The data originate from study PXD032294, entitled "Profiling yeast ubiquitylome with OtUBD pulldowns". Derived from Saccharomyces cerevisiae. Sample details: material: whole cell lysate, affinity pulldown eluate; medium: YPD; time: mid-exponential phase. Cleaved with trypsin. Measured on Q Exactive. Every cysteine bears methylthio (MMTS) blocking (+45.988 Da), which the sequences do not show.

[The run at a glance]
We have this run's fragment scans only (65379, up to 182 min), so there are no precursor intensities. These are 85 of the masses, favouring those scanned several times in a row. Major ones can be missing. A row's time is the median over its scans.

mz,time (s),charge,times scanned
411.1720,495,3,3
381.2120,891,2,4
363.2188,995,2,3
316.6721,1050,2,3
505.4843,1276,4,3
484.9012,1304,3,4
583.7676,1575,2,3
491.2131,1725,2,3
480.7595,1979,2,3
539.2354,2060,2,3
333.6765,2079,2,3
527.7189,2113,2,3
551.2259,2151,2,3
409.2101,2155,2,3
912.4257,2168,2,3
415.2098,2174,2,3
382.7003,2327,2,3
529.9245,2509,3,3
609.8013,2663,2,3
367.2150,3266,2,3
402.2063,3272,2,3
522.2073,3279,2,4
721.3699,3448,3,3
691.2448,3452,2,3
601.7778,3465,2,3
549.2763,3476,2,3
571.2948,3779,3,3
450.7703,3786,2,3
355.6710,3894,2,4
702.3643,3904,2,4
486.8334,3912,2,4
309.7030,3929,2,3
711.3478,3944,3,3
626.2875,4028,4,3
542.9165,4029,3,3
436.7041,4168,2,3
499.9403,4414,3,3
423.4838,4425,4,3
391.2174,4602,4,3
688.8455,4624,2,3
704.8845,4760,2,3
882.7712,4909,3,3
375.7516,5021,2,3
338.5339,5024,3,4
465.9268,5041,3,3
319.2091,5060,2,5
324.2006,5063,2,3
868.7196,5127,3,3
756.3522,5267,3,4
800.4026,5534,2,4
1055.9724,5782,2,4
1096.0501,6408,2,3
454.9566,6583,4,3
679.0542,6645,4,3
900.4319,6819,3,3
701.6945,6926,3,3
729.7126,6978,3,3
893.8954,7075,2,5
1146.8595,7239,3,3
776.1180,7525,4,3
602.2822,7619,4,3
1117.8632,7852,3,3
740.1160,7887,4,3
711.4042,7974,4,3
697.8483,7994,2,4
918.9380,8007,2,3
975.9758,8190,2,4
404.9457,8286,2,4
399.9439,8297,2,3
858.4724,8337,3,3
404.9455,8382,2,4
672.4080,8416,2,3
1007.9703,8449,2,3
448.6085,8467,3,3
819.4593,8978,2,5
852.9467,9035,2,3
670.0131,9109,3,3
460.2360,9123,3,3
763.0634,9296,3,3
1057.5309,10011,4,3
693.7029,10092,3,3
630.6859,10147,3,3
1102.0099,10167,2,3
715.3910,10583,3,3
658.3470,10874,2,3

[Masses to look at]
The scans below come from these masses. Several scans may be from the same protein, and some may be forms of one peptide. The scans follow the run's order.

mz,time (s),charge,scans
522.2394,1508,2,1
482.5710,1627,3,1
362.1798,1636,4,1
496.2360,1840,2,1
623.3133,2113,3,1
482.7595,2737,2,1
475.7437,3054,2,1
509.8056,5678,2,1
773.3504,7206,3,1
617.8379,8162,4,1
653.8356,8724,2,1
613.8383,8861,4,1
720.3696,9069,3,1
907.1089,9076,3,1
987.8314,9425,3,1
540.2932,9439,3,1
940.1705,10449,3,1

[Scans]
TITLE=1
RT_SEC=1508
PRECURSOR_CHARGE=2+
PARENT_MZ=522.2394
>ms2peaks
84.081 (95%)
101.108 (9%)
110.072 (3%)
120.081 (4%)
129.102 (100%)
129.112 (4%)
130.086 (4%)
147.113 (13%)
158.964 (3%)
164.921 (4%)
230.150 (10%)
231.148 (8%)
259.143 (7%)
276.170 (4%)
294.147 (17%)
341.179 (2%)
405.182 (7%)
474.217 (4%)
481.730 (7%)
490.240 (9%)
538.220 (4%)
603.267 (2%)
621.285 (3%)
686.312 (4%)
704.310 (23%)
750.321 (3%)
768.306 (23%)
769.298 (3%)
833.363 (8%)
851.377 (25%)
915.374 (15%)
Proposed peptides:
* KFTEDEM[Oxidation]K (99%)
From: Coatomer subunit gamma (SEC21, P32074)
Labelled peaks: 147.11 is y1, 294.15 is y2, 538.22 is y4, 768.31 is y6, 915.37 is y7, 276.17 is b2, 621.29 is b5, 750.32 is b6, 129.10 is y1-H2O, 130.09 is y1-NH3, 230.15 is y2-CH4SO, 405.18 is y3-H2O, 474.22 is y4-CH4SO, 704.31 is y6-CH4SO, 851.38 is y7-CH4SO, 259.14 is b2-NH3, 833.36 is b7-CH4SO, 101.11 is a1, 490.24 is parent-CH4SO²⁺, 84.08 is Imm-K-NH3, 120.08 is Imm-F

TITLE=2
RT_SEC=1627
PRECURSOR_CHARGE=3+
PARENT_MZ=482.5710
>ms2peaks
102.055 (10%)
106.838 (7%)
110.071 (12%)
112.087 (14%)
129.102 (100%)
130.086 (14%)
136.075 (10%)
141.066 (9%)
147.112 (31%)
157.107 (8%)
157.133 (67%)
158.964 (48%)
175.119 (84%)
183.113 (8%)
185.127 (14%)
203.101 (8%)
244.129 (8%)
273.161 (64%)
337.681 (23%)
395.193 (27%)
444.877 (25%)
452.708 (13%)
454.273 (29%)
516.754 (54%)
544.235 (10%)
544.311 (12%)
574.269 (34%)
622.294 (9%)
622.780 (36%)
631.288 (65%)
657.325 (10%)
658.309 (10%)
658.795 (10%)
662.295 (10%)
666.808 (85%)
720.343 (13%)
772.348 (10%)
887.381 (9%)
Proposed peptides:
* IANDKDDEVRDR (99%)
From: Coatomer subunit gamma (SEC21, P32074)
Labelled peaks: 175.12 is y1, 273.16 is y4²⁺, 337.68 is y5²⁺, 395.19 is y6²⁺, 452.71 is y7²⁺, 516.75 is y8²⁺, 574.27 is y9²⁺, 631.29 is y10²⁺, 666.81 is y11²⁺, 444.88 is y11³⁺, 185.13 is b2, 657.33 is b6, 772.35 is b7, 157.11 is y1-H2O, 887.38 is y7-NH3, 622.78 is y10-NH3²⁺, 157.13 is a2, 244.13 is internal DK, 102.06 is Imm-E, 112.09 is Imm-R-NH3

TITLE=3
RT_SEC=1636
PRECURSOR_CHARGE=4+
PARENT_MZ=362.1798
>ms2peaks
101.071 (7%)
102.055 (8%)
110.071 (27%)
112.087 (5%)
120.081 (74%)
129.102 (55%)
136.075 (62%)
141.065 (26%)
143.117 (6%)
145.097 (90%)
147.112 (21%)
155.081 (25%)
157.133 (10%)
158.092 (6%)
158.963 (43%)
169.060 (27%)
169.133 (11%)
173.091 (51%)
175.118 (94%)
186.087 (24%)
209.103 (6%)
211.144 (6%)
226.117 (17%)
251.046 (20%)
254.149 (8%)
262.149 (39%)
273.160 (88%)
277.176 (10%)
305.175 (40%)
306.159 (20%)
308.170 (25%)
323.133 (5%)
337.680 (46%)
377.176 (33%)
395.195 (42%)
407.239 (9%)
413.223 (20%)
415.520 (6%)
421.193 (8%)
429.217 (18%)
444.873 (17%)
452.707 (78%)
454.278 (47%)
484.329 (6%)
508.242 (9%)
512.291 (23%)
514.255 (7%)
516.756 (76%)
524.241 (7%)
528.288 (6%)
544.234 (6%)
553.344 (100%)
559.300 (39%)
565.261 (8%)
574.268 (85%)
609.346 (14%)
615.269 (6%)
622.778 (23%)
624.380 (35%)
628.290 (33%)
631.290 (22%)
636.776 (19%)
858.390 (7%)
The same neutral mass as scan 2, at another charge and at about the same time. Shared peaks include that scan's y4²⁺, y5²⁺, y6²⁺, y7²⁺, y8²⁺, y9²⁺, y10²⁺ and y11³⁺.
Proposed peptides:
* IANDKDDEVRDR (99%)
From: Coatomer subunit gamma (SEC21, P32074)
Labelled peaks: 175.12 is y1, 273.16 is y4²⁺, 337.68 is y5²⁺, 395.20 is y6²⁺, 452.71 is y7²⁺, 516.76 is y8²⁺, 574.27 is y9²⁺, 631.29 is y10²⁺, 421.19 is y10³⁺, 444.87 is y11³⁺, 158.09 is y1-NH3, 429.22 is y3-NH3, 528.29 is y4-NH3, 508.24 is y8-NH3²⁺, 565.26 is y9-H2O²⁺, 622.78 is y10-NH3²⁺, 157.13 is a2, 102.06 is Imm-E, 112.09 is Imm-R-NH3

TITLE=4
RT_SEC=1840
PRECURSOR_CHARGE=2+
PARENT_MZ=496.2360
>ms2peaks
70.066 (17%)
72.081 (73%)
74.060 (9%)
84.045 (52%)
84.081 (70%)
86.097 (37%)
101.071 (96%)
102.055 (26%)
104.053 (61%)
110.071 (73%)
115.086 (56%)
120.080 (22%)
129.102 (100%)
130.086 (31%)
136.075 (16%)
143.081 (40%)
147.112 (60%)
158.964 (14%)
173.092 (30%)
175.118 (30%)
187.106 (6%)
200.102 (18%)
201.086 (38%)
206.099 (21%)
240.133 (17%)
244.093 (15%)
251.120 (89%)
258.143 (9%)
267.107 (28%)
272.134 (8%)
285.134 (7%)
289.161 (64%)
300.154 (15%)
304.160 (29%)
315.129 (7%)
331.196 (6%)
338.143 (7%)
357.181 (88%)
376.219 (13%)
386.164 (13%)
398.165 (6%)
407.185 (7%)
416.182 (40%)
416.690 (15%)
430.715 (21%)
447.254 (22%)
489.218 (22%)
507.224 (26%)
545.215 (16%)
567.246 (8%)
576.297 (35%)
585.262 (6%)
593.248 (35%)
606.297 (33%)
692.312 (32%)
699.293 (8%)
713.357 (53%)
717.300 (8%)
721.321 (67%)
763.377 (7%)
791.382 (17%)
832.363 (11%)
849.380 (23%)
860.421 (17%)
Proposed peptides:
* MFHEATQK (99%)
From: C-1-tetrahydrofolate synthase, mitochondrial (MIS1, P09440)
Labelled peaks: 147.11 is y1, 376.22 is y3, 447.25 is y4, 576.30 is y5, 713.36 is y6, 357.18 is y6²⁺, 860.42 is y7, 430.72 is y7²⁺, 545.22 is b4, 717.30 is b6, 129.10 is y1-H2O, 130.09 is y1-NH3, 258.14 is y2-NH3, 398.17 is b3-H2O, 699.29 is b6-H2O, 251.12 is a2, 338.14 is internal HEA, 74.06 is Imm-T, 84.05 is Imm-E-H2O, 84.08 is Imm-K-NH3, 101.07 is Imm-Q, 102.06 is Imm-E, 104.05 is Imm-M, 110.07 is Imm-H, 120.08 is Imm-F

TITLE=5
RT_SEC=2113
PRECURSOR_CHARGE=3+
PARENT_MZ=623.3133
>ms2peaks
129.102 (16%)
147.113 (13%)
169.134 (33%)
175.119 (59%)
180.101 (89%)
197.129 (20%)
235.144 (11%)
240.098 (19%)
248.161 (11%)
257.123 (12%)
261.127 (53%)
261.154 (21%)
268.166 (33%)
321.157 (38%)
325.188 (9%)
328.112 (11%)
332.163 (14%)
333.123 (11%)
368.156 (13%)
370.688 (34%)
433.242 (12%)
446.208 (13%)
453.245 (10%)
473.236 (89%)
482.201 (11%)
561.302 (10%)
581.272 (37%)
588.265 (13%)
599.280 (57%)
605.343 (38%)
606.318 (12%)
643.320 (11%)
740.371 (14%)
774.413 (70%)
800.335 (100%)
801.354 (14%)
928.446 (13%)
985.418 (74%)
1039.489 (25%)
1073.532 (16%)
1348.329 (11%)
Proposed peptides:
* EQQNVPVQQQQQGQTK (90%)
From: OTU domain-containing protein 2 (OTU2, P38747)
Labelled peaks: 147.11 is y1, 248.16 is y2, 433.24 is y4, 561.30 is y5, 473.24 is y8²⁺, 1073.53 is y9, 599.28 is b5, 129.10 is y1-H2O, 180.10 is y3-NH3²⁺, 928.45 is y8-NH3, 240.10 is b2-H2O, 368.16 is b3-H2O, 482.20 is b4-H2O, 581.27 is b5-H2O, 325.19 is internal PVQ, 453.25 is internal PVQQ

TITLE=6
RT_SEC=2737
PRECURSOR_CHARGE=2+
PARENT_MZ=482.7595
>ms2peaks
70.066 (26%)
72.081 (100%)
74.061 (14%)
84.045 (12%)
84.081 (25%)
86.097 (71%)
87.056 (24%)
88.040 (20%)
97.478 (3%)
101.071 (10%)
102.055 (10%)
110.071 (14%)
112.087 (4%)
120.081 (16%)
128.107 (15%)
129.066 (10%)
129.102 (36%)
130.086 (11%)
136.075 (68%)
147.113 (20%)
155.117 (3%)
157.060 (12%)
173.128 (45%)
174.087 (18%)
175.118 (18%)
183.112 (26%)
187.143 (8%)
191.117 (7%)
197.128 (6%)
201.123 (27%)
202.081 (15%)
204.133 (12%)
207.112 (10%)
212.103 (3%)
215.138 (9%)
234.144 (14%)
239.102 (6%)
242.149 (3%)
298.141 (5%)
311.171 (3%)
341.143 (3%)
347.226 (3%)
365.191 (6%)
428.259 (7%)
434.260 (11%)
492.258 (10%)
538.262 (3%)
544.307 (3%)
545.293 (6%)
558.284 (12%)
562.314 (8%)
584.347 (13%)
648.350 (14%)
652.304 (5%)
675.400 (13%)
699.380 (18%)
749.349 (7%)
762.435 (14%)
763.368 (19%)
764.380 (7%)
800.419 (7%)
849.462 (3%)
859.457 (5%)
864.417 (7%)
Proposed peptides:
* NSSLQSLSK selected as M+1 (99%)
From: Protein SBE22 (SBE22, P38814)
Labelled peaks: 147.11 is y1, 234.14 is y2, 347.23 is y3, 434.26 is y4, 562.31 is y5, 675.40 is y6, 762.44 is y7, 849.46 is y8, 202.08 is b2, 129.10 is y1-H2O, 130.09 is y1-NH3, 544.31 is y5-H2O, 545.29 is y5-NH3, 87.06 is a1, 174.09 is a2, 84.05 is Imm-Q-NH3, 84.08 is Imm-K-NH3, 86.10 is Imm-L/I, 101.07 is Imm-Q

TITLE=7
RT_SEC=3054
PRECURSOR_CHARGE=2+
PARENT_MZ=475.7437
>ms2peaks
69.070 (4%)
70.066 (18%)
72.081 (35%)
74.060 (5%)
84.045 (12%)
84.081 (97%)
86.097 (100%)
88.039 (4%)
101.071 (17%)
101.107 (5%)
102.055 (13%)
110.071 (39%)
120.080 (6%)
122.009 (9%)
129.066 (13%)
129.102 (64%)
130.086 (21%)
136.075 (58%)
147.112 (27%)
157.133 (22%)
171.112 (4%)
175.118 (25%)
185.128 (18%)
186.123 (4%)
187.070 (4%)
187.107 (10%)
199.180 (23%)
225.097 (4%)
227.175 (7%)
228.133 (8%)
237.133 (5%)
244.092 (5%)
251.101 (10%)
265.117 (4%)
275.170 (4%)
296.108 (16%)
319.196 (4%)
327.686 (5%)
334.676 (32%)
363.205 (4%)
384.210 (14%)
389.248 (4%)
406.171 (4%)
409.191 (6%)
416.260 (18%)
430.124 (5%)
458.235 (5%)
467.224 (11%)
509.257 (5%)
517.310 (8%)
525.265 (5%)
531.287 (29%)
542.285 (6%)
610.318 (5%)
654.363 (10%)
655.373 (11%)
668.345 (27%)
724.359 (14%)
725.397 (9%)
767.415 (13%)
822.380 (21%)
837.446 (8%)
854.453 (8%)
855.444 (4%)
Proposed peptides:
* KGEVQICK (99%)
From: Nucleoporin NUP133 (NUP133, P36161)
Labelled peaks: 147.11 is y1, 296.11 is y2, 409.19 is y3, 822.38 is y7, 186.12 is b2, 542.29 is b5, 655.37 is b6, 129.10 is y1-H2O, 130.09 is y1-NH3, 525.27 is b5-NH3, 101.11 is a1, 467.22 is parent-NH3²⁺, 72.08 is Imm-V, 84.05 is Imm-E-H2O, 84.08 is Imm-K-NH3, 86.10 is Imm-L/I, 101.07 is Imm-Q, 102.06 is Imm-E

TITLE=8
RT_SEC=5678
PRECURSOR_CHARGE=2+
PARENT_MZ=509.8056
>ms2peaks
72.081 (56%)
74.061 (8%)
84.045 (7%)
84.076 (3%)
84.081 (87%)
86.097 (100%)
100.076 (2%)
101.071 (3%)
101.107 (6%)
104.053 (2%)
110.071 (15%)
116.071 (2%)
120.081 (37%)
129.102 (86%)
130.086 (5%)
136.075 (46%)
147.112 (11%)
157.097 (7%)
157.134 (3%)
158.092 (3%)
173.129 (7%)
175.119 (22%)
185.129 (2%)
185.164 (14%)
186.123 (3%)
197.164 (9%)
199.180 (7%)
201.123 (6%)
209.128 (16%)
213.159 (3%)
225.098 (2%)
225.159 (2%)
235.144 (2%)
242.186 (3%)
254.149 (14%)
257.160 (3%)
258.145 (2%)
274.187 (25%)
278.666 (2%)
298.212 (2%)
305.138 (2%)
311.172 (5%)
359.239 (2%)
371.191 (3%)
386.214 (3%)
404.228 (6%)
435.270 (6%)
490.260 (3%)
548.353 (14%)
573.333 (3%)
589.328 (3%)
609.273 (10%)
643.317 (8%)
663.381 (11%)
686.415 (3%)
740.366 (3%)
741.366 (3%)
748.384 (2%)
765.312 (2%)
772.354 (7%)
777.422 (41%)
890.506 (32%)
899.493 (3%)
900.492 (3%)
Proposed peptides:
* KLNDLIFR (99%)
From: Nucleoporin NUP133 (NUP133, P36161)
Labelled peaks: 175.12 is y1, 435.27 is y3, 548.35 is y4, 663.38 is y5, 777.42 is y6, 890.51 is y7, 242.19 is b2, 158.09 is y1-NH3, 225.16 is b2-NH3, 101.11 is a1, 84.08 is Imm-K-NH3, 86.10 is Imm-L/I, 120.08 is Imm-F

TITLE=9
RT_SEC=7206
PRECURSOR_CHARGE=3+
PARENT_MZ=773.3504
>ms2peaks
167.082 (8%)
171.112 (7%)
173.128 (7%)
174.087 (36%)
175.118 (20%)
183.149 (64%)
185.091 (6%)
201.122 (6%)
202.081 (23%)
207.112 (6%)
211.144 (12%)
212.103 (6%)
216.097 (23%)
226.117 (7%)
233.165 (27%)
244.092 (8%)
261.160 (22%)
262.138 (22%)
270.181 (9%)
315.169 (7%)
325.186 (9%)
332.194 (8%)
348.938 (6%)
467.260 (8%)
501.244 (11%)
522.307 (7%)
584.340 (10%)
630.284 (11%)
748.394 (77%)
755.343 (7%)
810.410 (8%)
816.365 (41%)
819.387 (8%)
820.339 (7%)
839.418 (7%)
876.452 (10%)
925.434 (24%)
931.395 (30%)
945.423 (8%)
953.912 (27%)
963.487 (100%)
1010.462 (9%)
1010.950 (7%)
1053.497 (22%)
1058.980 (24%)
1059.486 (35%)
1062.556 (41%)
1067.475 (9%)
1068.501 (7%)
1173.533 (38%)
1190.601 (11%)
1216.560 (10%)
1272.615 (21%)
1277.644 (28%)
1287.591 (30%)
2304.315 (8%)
Proposed peptides:
* NSPINEDEFVNKDWEYYR (99%)
From: Protein SBE22 (SBE22, P38814)
Labelled peaks: 175.12 is y1, 501.24 is y3, 630.28 is y4, 816.37 is y5, 931.40 is y6, 1059.49 is y7, 1173.53 is y8, 953.91 is y14²⁺, 1010.46 is y15²⁺, 1058.98 is y16²⁺, 202.08 is b2, 174.09 is a2, 325.19 is internal PIN

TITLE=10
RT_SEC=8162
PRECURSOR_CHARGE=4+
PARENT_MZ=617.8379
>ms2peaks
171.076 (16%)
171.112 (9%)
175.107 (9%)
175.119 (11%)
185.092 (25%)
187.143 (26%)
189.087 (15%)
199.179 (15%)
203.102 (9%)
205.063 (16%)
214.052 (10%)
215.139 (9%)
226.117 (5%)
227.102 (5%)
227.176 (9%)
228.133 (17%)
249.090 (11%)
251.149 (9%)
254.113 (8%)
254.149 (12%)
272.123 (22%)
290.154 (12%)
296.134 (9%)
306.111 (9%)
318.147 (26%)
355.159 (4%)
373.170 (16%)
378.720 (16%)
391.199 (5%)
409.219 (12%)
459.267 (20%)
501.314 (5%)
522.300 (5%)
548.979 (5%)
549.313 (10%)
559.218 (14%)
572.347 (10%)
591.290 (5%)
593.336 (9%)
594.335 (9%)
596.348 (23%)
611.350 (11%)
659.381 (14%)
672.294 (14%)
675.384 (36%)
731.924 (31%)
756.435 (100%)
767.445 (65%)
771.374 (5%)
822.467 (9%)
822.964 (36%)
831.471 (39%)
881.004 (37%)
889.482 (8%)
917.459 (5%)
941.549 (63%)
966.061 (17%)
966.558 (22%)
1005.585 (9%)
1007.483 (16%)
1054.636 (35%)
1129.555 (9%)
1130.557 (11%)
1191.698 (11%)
Proposed peptides:
* STTTM[Oxidation]GLVQALSAHLGKPSIANVR (99%)
From: C-1-tetrahydrofolate synthase, mitochondrial (MIS1, P09440)
Labelled peaks: 175.12 is y1, 459.27 is y4, 572.35 is y5, 659.38 is y6, 756.44 is y7, 378.72 is y7²⁺, 941.55 is y9, 1054.64 is y10, 1191.70 is y11, 596.35 is y11²⁺, 675.38 is y13²⁺, 731.92 is y14²⁺, 767.45 is y15²⁺, 831.47 is y16²⁺, 881.00 is y17²⁺, 966.06 is y19²⁺, 189.09 is b2, 822.47 is y16-H2O²⁺, 822.96 is y16-NH3²⁺, 171.08 is b2-H2O, 272.12 is b3-H2O, 373.17 is b4-H2O, 171.11 is internal GL, 175.11 is internal TT-CO, 185.09 is internal PS, 203.10 is internal TT, 205.06 is internal M[Oxidation]G, 228.13 is internal VQ, 249.09 is internal TM[Oxidation], 251.15 is internal HL, 296.13 is internal SAH, 306.11 is internal TM[Oxidation]G, 318.15 is internal M[Oxidation]GL, 409.22 is internal LSAH, 966.56 is y19²⁺ M+1

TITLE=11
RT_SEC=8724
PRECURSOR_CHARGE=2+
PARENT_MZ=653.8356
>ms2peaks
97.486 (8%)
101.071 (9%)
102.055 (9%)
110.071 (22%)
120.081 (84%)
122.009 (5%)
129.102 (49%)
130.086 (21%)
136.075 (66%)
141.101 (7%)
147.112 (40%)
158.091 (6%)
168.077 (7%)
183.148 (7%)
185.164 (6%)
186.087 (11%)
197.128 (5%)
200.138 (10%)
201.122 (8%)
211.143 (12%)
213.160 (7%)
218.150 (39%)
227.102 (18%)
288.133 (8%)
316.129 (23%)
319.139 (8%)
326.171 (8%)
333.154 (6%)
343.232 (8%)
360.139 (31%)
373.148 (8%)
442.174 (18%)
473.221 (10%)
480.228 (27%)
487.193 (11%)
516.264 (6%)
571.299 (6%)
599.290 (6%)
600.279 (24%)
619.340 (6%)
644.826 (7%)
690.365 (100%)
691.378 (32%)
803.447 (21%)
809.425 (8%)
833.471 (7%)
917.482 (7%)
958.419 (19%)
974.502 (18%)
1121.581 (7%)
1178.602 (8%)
Proposed peptides:
* QGFGNLPICIAK (99%)
From: C-1-tetrahydrofolate synthase, mitochondrial (MIS1, P09440) (or a close relative)
Labelled peaks: 147.11 is y1, 218.15 is y2, 480.23 is y4, 690.37 is y6, 803.45 is y7, 917.48 is y8, 1121.58 is y10, 1178.60 is y11, 186.09 is b2, 333.15 is b3, 129.10 is y1-H2O, 130.09 is y1-NH3, 200.14 is y2-H2O, 201.12 is y2-NH3, 168.08 is b2-H2O, 316.13 is b3-NH3, 373.15 is b4-NH3, 487.19 is b5-NH3, 599.29 is b6-H2O, 600.28 is b6-NH3, 809.43 is b8-H2O, 958.42 is b9-H2O, 101.07 is a1, 158.09 is a2, 644.83 is parent-H2O²⁺, 183.15 is internal LP-CO, 211.14 is internal LP, 319.14 is internal FGN, 360.14 is internal PIC, 473.22 is internal LPIC, 120.08 is Imm-F

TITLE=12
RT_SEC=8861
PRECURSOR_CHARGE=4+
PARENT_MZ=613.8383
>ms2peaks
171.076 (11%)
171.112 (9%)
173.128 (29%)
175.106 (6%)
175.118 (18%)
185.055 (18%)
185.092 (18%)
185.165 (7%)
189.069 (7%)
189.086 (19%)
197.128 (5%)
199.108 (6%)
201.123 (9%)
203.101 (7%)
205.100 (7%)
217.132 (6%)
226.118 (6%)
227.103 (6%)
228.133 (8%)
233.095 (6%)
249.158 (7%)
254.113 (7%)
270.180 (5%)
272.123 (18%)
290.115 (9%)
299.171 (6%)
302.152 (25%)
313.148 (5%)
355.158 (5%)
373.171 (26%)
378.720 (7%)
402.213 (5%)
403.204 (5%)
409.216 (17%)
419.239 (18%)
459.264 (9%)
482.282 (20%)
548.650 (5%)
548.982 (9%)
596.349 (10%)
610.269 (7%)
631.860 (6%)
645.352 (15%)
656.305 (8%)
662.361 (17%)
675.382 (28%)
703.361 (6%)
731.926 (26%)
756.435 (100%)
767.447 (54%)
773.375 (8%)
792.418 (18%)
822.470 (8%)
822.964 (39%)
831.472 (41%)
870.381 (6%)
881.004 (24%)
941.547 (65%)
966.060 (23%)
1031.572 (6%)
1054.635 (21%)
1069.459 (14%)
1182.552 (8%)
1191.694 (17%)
Compared with scan 10, this peptide measures about 16.00 Da lighter. The peaks in common include scan 10's y11, y11²⁺, y13²⁺, y14²⁺, y15²⁺, y16²⁺, y17²⁺ and y19²⁺.
Proposed peptides:
* STTTMGLVQALSAHLGKPSIANVR (99%)
From: C-1-tetrahydrofolate synthase, mitochondrial (MIS1, P09440)
Labelled peaks: 175.12 is y1, 459.26 is y4, 756.44 is y7, 378.72 is y7²⁺, 941.55 is y9, 1054.64 is y10, 1191.69 is y11, 596.35 is y11²⁺, 631.86 is y12²⁺, 675.38 is y13²⁺, 731.93 is y14²⁺, 767.45 is y15²⁺, 831.47 is y16²⁺, 881.00 is y17²⁺, 966.06 is y19²⁺, 1031.57 is y20²⁺, 189.09 is b2, 822.47 is y16-H2O²⁺, 822.96 is y16-NH3²⁺, 171.08 is b2-H2O, 272.12 is b3-H2O, 373.17 is b4-H2O, 773.38 is b8-H2O, 171.11 is internal GL, 173.13 is internal LS-CO, 175.11 is internal TT-CO, 185.09 is internal PS, 189.07 is internal MG, 201.12 is internal LS, 203.10 is internal TT, 205.10 is internal TM-CO, 228.13 is internal VQ, 233.10 is internal TM, 270.18 is internal GLV, 290.12 is internal TMG, 299.17 is internal VQA, 302.15 is internal MGL, 409.22 is internal LSAH

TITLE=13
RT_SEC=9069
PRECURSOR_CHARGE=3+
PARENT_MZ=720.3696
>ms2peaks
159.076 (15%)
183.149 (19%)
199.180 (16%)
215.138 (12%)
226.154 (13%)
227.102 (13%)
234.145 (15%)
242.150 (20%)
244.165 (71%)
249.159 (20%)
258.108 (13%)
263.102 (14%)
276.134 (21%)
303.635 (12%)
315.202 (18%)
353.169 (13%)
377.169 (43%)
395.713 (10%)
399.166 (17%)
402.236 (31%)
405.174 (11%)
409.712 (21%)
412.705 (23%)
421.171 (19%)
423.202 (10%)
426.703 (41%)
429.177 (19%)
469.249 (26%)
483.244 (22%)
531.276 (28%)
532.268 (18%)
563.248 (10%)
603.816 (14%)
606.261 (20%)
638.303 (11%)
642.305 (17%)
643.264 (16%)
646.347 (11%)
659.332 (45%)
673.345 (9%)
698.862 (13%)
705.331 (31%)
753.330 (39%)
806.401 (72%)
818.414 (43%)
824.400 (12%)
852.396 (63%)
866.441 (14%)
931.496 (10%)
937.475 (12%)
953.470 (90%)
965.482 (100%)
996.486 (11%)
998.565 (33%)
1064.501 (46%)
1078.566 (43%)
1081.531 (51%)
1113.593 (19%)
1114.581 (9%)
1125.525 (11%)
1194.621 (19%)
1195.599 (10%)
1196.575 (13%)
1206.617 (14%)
Proposed peptides:
* FPQQHDVLIQFFQESAPK (99%)
From: Nucleoporin NUP133 (NUP133, P36161)
Labelled peaks: 244.17 is y2, 315.20 is y3, 402.24 is y4, 531.28 is y5, 659.33 is y6, 806.40 is y7, 953.47 is y8, 1081.53 is y9, 1194.62 is y10, 638.30 is b5, 753.33 is b6, 377.17 is b6²⁺, 852.40 is b7, 426.70 is b7²⁺, 965.48 is b8, 483.24 is b8²⁺, 1078.57 is b9, 1206.62 is b10, 603.82 is b10²⁺, 226.15 is y2-H2O, 642.31 is y6-NH3, 1064.50 is y9-NH3, 532.27 is y9-H2O²⁺, 824.40 is a7, 159.08 is internal SA, 242.15 is internal IQ, 258.11 is internal QE, 276.13 is internal QF, 405.17 is internal FQE, 423.20 is internal QFF, 606.26 is internal PQQHD, 705.33 is internal PQQHDV

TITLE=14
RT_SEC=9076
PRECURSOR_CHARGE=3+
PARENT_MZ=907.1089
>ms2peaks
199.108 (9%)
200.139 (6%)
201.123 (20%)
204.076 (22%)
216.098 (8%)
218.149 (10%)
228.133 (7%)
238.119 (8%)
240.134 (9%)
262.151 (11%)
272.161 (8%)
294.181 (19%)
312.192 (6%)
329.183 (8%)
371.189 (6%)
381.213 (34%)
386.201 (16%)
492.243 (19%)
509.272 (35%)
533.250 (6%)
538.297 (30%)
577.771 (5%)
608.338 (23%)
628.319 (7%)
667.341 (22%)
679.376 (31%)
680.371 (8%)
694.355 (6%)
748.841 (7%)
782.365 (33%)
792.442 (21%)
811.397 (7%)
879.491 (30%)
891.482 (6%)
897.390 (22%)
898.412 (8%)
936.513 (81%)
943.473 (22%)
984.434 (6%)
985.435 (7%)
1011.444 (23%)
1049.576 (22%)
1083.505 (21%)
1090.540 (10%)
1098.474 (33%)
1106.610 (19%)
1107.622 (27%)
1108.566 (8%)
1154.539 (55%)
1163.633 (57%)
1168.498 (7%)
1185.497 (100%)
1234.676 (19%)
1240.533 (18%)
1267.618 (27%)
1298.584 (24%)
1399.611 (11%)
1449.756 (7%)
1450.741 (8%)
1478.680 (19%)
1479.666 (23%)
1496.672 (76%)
Proposed peptides: no confident match
Part of the spectrum fits: ISISTSGESVFLPTISSNDDEYLSR (3+), giving 201.12 is b2, 262.15 is y2, 538.30 is y4, 667.34 is y5, 782.37 is y6, 897.39 is y7, 1011.44 is y8, 1098.47 is y9, 1185.50 is y10, 1298.58 is y11

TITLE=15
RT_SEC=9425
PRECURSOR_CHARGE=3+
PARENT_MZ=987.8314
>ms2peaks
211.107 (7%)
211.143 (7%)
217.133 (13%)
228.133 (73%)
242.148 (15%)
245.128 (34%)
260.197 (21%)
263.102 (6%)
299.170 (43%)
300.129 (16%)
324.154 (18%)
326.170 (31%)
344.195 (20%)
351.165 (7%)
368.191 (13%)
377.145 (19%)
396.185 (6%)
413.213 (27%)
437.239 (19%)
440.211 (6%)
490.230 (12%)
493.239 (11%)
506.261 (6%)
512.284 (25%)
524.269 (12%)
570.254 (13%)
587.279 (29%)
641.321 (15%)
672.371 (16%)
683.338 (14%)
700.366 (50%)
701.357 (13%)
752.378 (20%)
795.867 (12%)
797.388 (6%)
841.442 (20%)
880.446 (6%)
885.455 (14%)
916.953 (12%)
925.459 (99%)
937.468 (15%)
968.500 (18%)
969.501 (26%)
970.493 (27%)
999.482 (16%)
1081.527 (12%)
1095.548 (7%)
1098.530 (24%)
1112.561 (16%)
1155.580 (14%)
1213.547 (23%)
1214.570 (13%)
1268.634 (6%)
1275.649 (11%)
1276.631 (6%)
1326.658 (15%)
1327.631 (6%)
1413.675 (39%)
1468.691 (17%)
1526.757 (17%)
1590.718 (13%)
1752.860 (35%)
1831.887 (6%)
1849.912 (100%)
Proposed peptides:
* INANPIDFNLPPEISLDQESIEHDLK (99%)
From: Nucleoporin NUP133 (NUP133, P36161)
Labelled peaks: 260.20 is y2, 512.28 is y4, 641.32 is y5, 841.44 is y7, 970.49 is y8, 1098.53 is y9, 1213.55 is y10, 1326.66 is y11, 1413.68 is y12, 1526.76 is y13, 1752.86 is y15, 1849.91 is y16, 925.46 is y16²⁺, 228.13 is b2, 299.17 is b3, 413.21 is b4, 885.46 is b8, 999.48 is b9, 1112.56 is b10, 1081.53 is y9-NH3, 1831.89 is y16-H2O, 916.95 is y16-NH3²⁺, 211.11 is b2-NH3, 396.19 is b4-NH3, 493.24 is b5-NH3, 1095.55 is b10-NH3, 211.14 is internal PI, 263.10 is internal DF, 300.13 is internal NAN, 324.15 is internal PPE, 326.17 is internal PID, 377.15 is internal DFN, 437.24 is internal LPPE, 440.21 is internal NPID, 490.23 is internal IDFN, 524.27 is internal PPEIS, 587.28 is internal PIDFN, 700.37 is internal PIDFNL

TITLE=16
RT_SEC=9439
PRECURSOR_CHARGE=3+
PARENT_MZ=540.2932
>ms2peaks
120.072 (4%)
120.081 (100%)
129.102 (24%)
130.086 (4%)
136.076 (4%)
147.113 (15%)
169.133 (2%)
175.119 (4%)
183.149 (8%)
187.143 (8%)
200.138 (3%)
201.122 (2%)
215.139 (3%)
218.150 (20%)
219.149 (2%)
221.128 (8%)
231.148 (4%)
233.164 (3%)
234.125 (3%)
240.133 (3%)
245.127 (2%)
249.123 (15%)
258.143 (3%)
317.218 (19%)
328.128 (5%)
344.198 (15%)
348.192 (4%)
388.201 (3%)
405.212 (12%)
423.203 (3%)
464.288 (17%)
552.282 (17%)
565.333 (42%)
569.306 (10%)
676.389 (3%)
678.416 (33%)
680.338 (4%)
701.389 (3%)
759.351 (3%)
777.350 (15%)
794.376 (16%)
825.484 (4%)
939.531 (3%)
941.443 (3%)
Proposed peptides:
* KEFFQNFLTFVAK (99%)
From: Nucleoporin NUP133 (NUP133, P36161)
Labelled peaks: 147.11 is y1, 218.15 is y2, 317.22 is y3, 464.29 is y4, 565.33 is y5, 678.42 is y6, 825.48 is y7, 939.53 is y8, 258.14 is b2, 405.21 is b3, 552.28 is b4, 680.34 is b5, 794.38 is b6, 941.44 is b7, 129.10 is y1-H2O, 130.09 is y1-NH3, 200.14 is y2-H2O, 201.12 is y2-NH3, 240.13 is b2-H2O, 777.35 is b6-NH3, 187.14 is internal LT-CO, 215.14 is internal LT, 221.13 is internal TF-CO, 249.12 is internal TF, 348.19 is internal TFV, 423.20 is internal FFQ, 120.08 is Imm-F

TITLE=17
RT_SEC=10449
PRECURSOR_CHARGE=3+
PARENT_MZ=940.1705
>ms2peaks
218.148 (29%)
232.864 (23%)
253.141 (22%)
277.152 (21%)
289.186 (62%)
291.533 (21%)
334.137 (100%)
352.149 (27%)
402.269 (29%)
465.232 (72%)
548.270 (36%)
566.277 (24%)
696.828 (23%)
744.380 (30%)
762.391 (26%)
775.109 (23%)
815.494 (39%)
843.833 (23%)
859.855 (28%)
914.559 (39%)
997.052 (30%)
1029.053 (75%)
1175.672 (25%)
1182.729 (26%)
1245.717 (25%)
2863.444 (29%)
Proposed peptides:
* TSYITPVPGGVGPM[Oxidation]TVAM[Oxidation]LVSNVLLAAK (90%)
From: C-1-tetrahydrofolate synthase, mitochondrial (MIS1, P09440)
Labelled peaks: 218.15 is y2, 289.19 is y3, 402.27 is y4, 815.49 is y8, 914.56 is y9, 1245.72 is y12, 1029.05 is y21²⁺, 352.15 is b3, 465.23 is b4, 566.28 is b5, 762.39 is b7, 997.05 is y21-CH4SO²⁺, 334.14 is b3-H2O, 548.27 is b5-H2O, 744.38 is b7-H2O, 277.15 is internal YI

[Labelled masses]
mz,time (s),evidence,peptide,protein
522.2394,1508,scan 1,KFTEDEM[Oxidation]K,SEC21
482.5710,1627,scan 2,IANDKDDEVRDR,SEC21
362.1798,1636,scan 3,IANDKDDEVRDR,SEC21
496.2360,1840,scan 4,MFHEATQK,MIS1
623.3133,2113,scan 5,EQQNVPVQQQQQGQTK,OTU2
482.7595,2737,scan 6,NSSLQSLSK selected as M+1,SBE22
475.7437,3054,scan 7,KGEVQICK,NUP133
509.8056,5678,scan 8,KLNDLIFR,NUP133
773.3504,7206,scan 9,NSPINEDEFVNKDWEYYR,SBE22
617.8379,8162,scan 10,STTTM[Oxidation]GLVQALSAHLGKPSIANVR,MIS1
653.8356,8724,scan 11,QGFGNLPICIAK,MIS1 (or a close relative)
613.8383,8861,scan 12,STTTMGLVQALSAHLGKPSIANVR,MIS1
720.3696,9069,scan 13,FPQQHDVLIQFFQESAPK,NUP133
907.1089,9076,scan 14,unknown,-
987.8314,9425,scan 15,INANPIDFNLPPEISLDQESIEHDLK,NUP133
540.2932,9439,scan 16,KEFFQNFLTFVAK,NUP133
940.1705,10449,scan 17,TSYITPVPGGVGPM[Oxidation]TVAM[Oxidation]LVSNVLLAAK,MIS1

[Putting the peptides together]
- Scans 1, 2 and 3: 2 peptides of Coatomer subunit gamma (SEC21, P32074). These scans cover residues 537-548 and 608-615 of its 935 residues.
- Scans 4, 10, 11, 12 and 17: 4 peptides of C-1-tetrahydrofolate synthase, mitochondrial (MIS1, P09440). These scans cover residues 294-321, 415-438, 492-499 and 896-907 of its 975 residues. 1 of the peptides could also come from a close relative.
- Scans 6 and 9: 2 peptides of Protein SBE22 (SBE22, P38814). These scans cover residues 555-563 and 764-781 of its 852 residues.
- Scans 7, 8, 13, 15 and 16: 5 peptides of Nucleoporin NUP133 (NUP133, P36161). These scans cover residues 507-532, 561-573, 856-881 and 966-973 of its 1157 residues.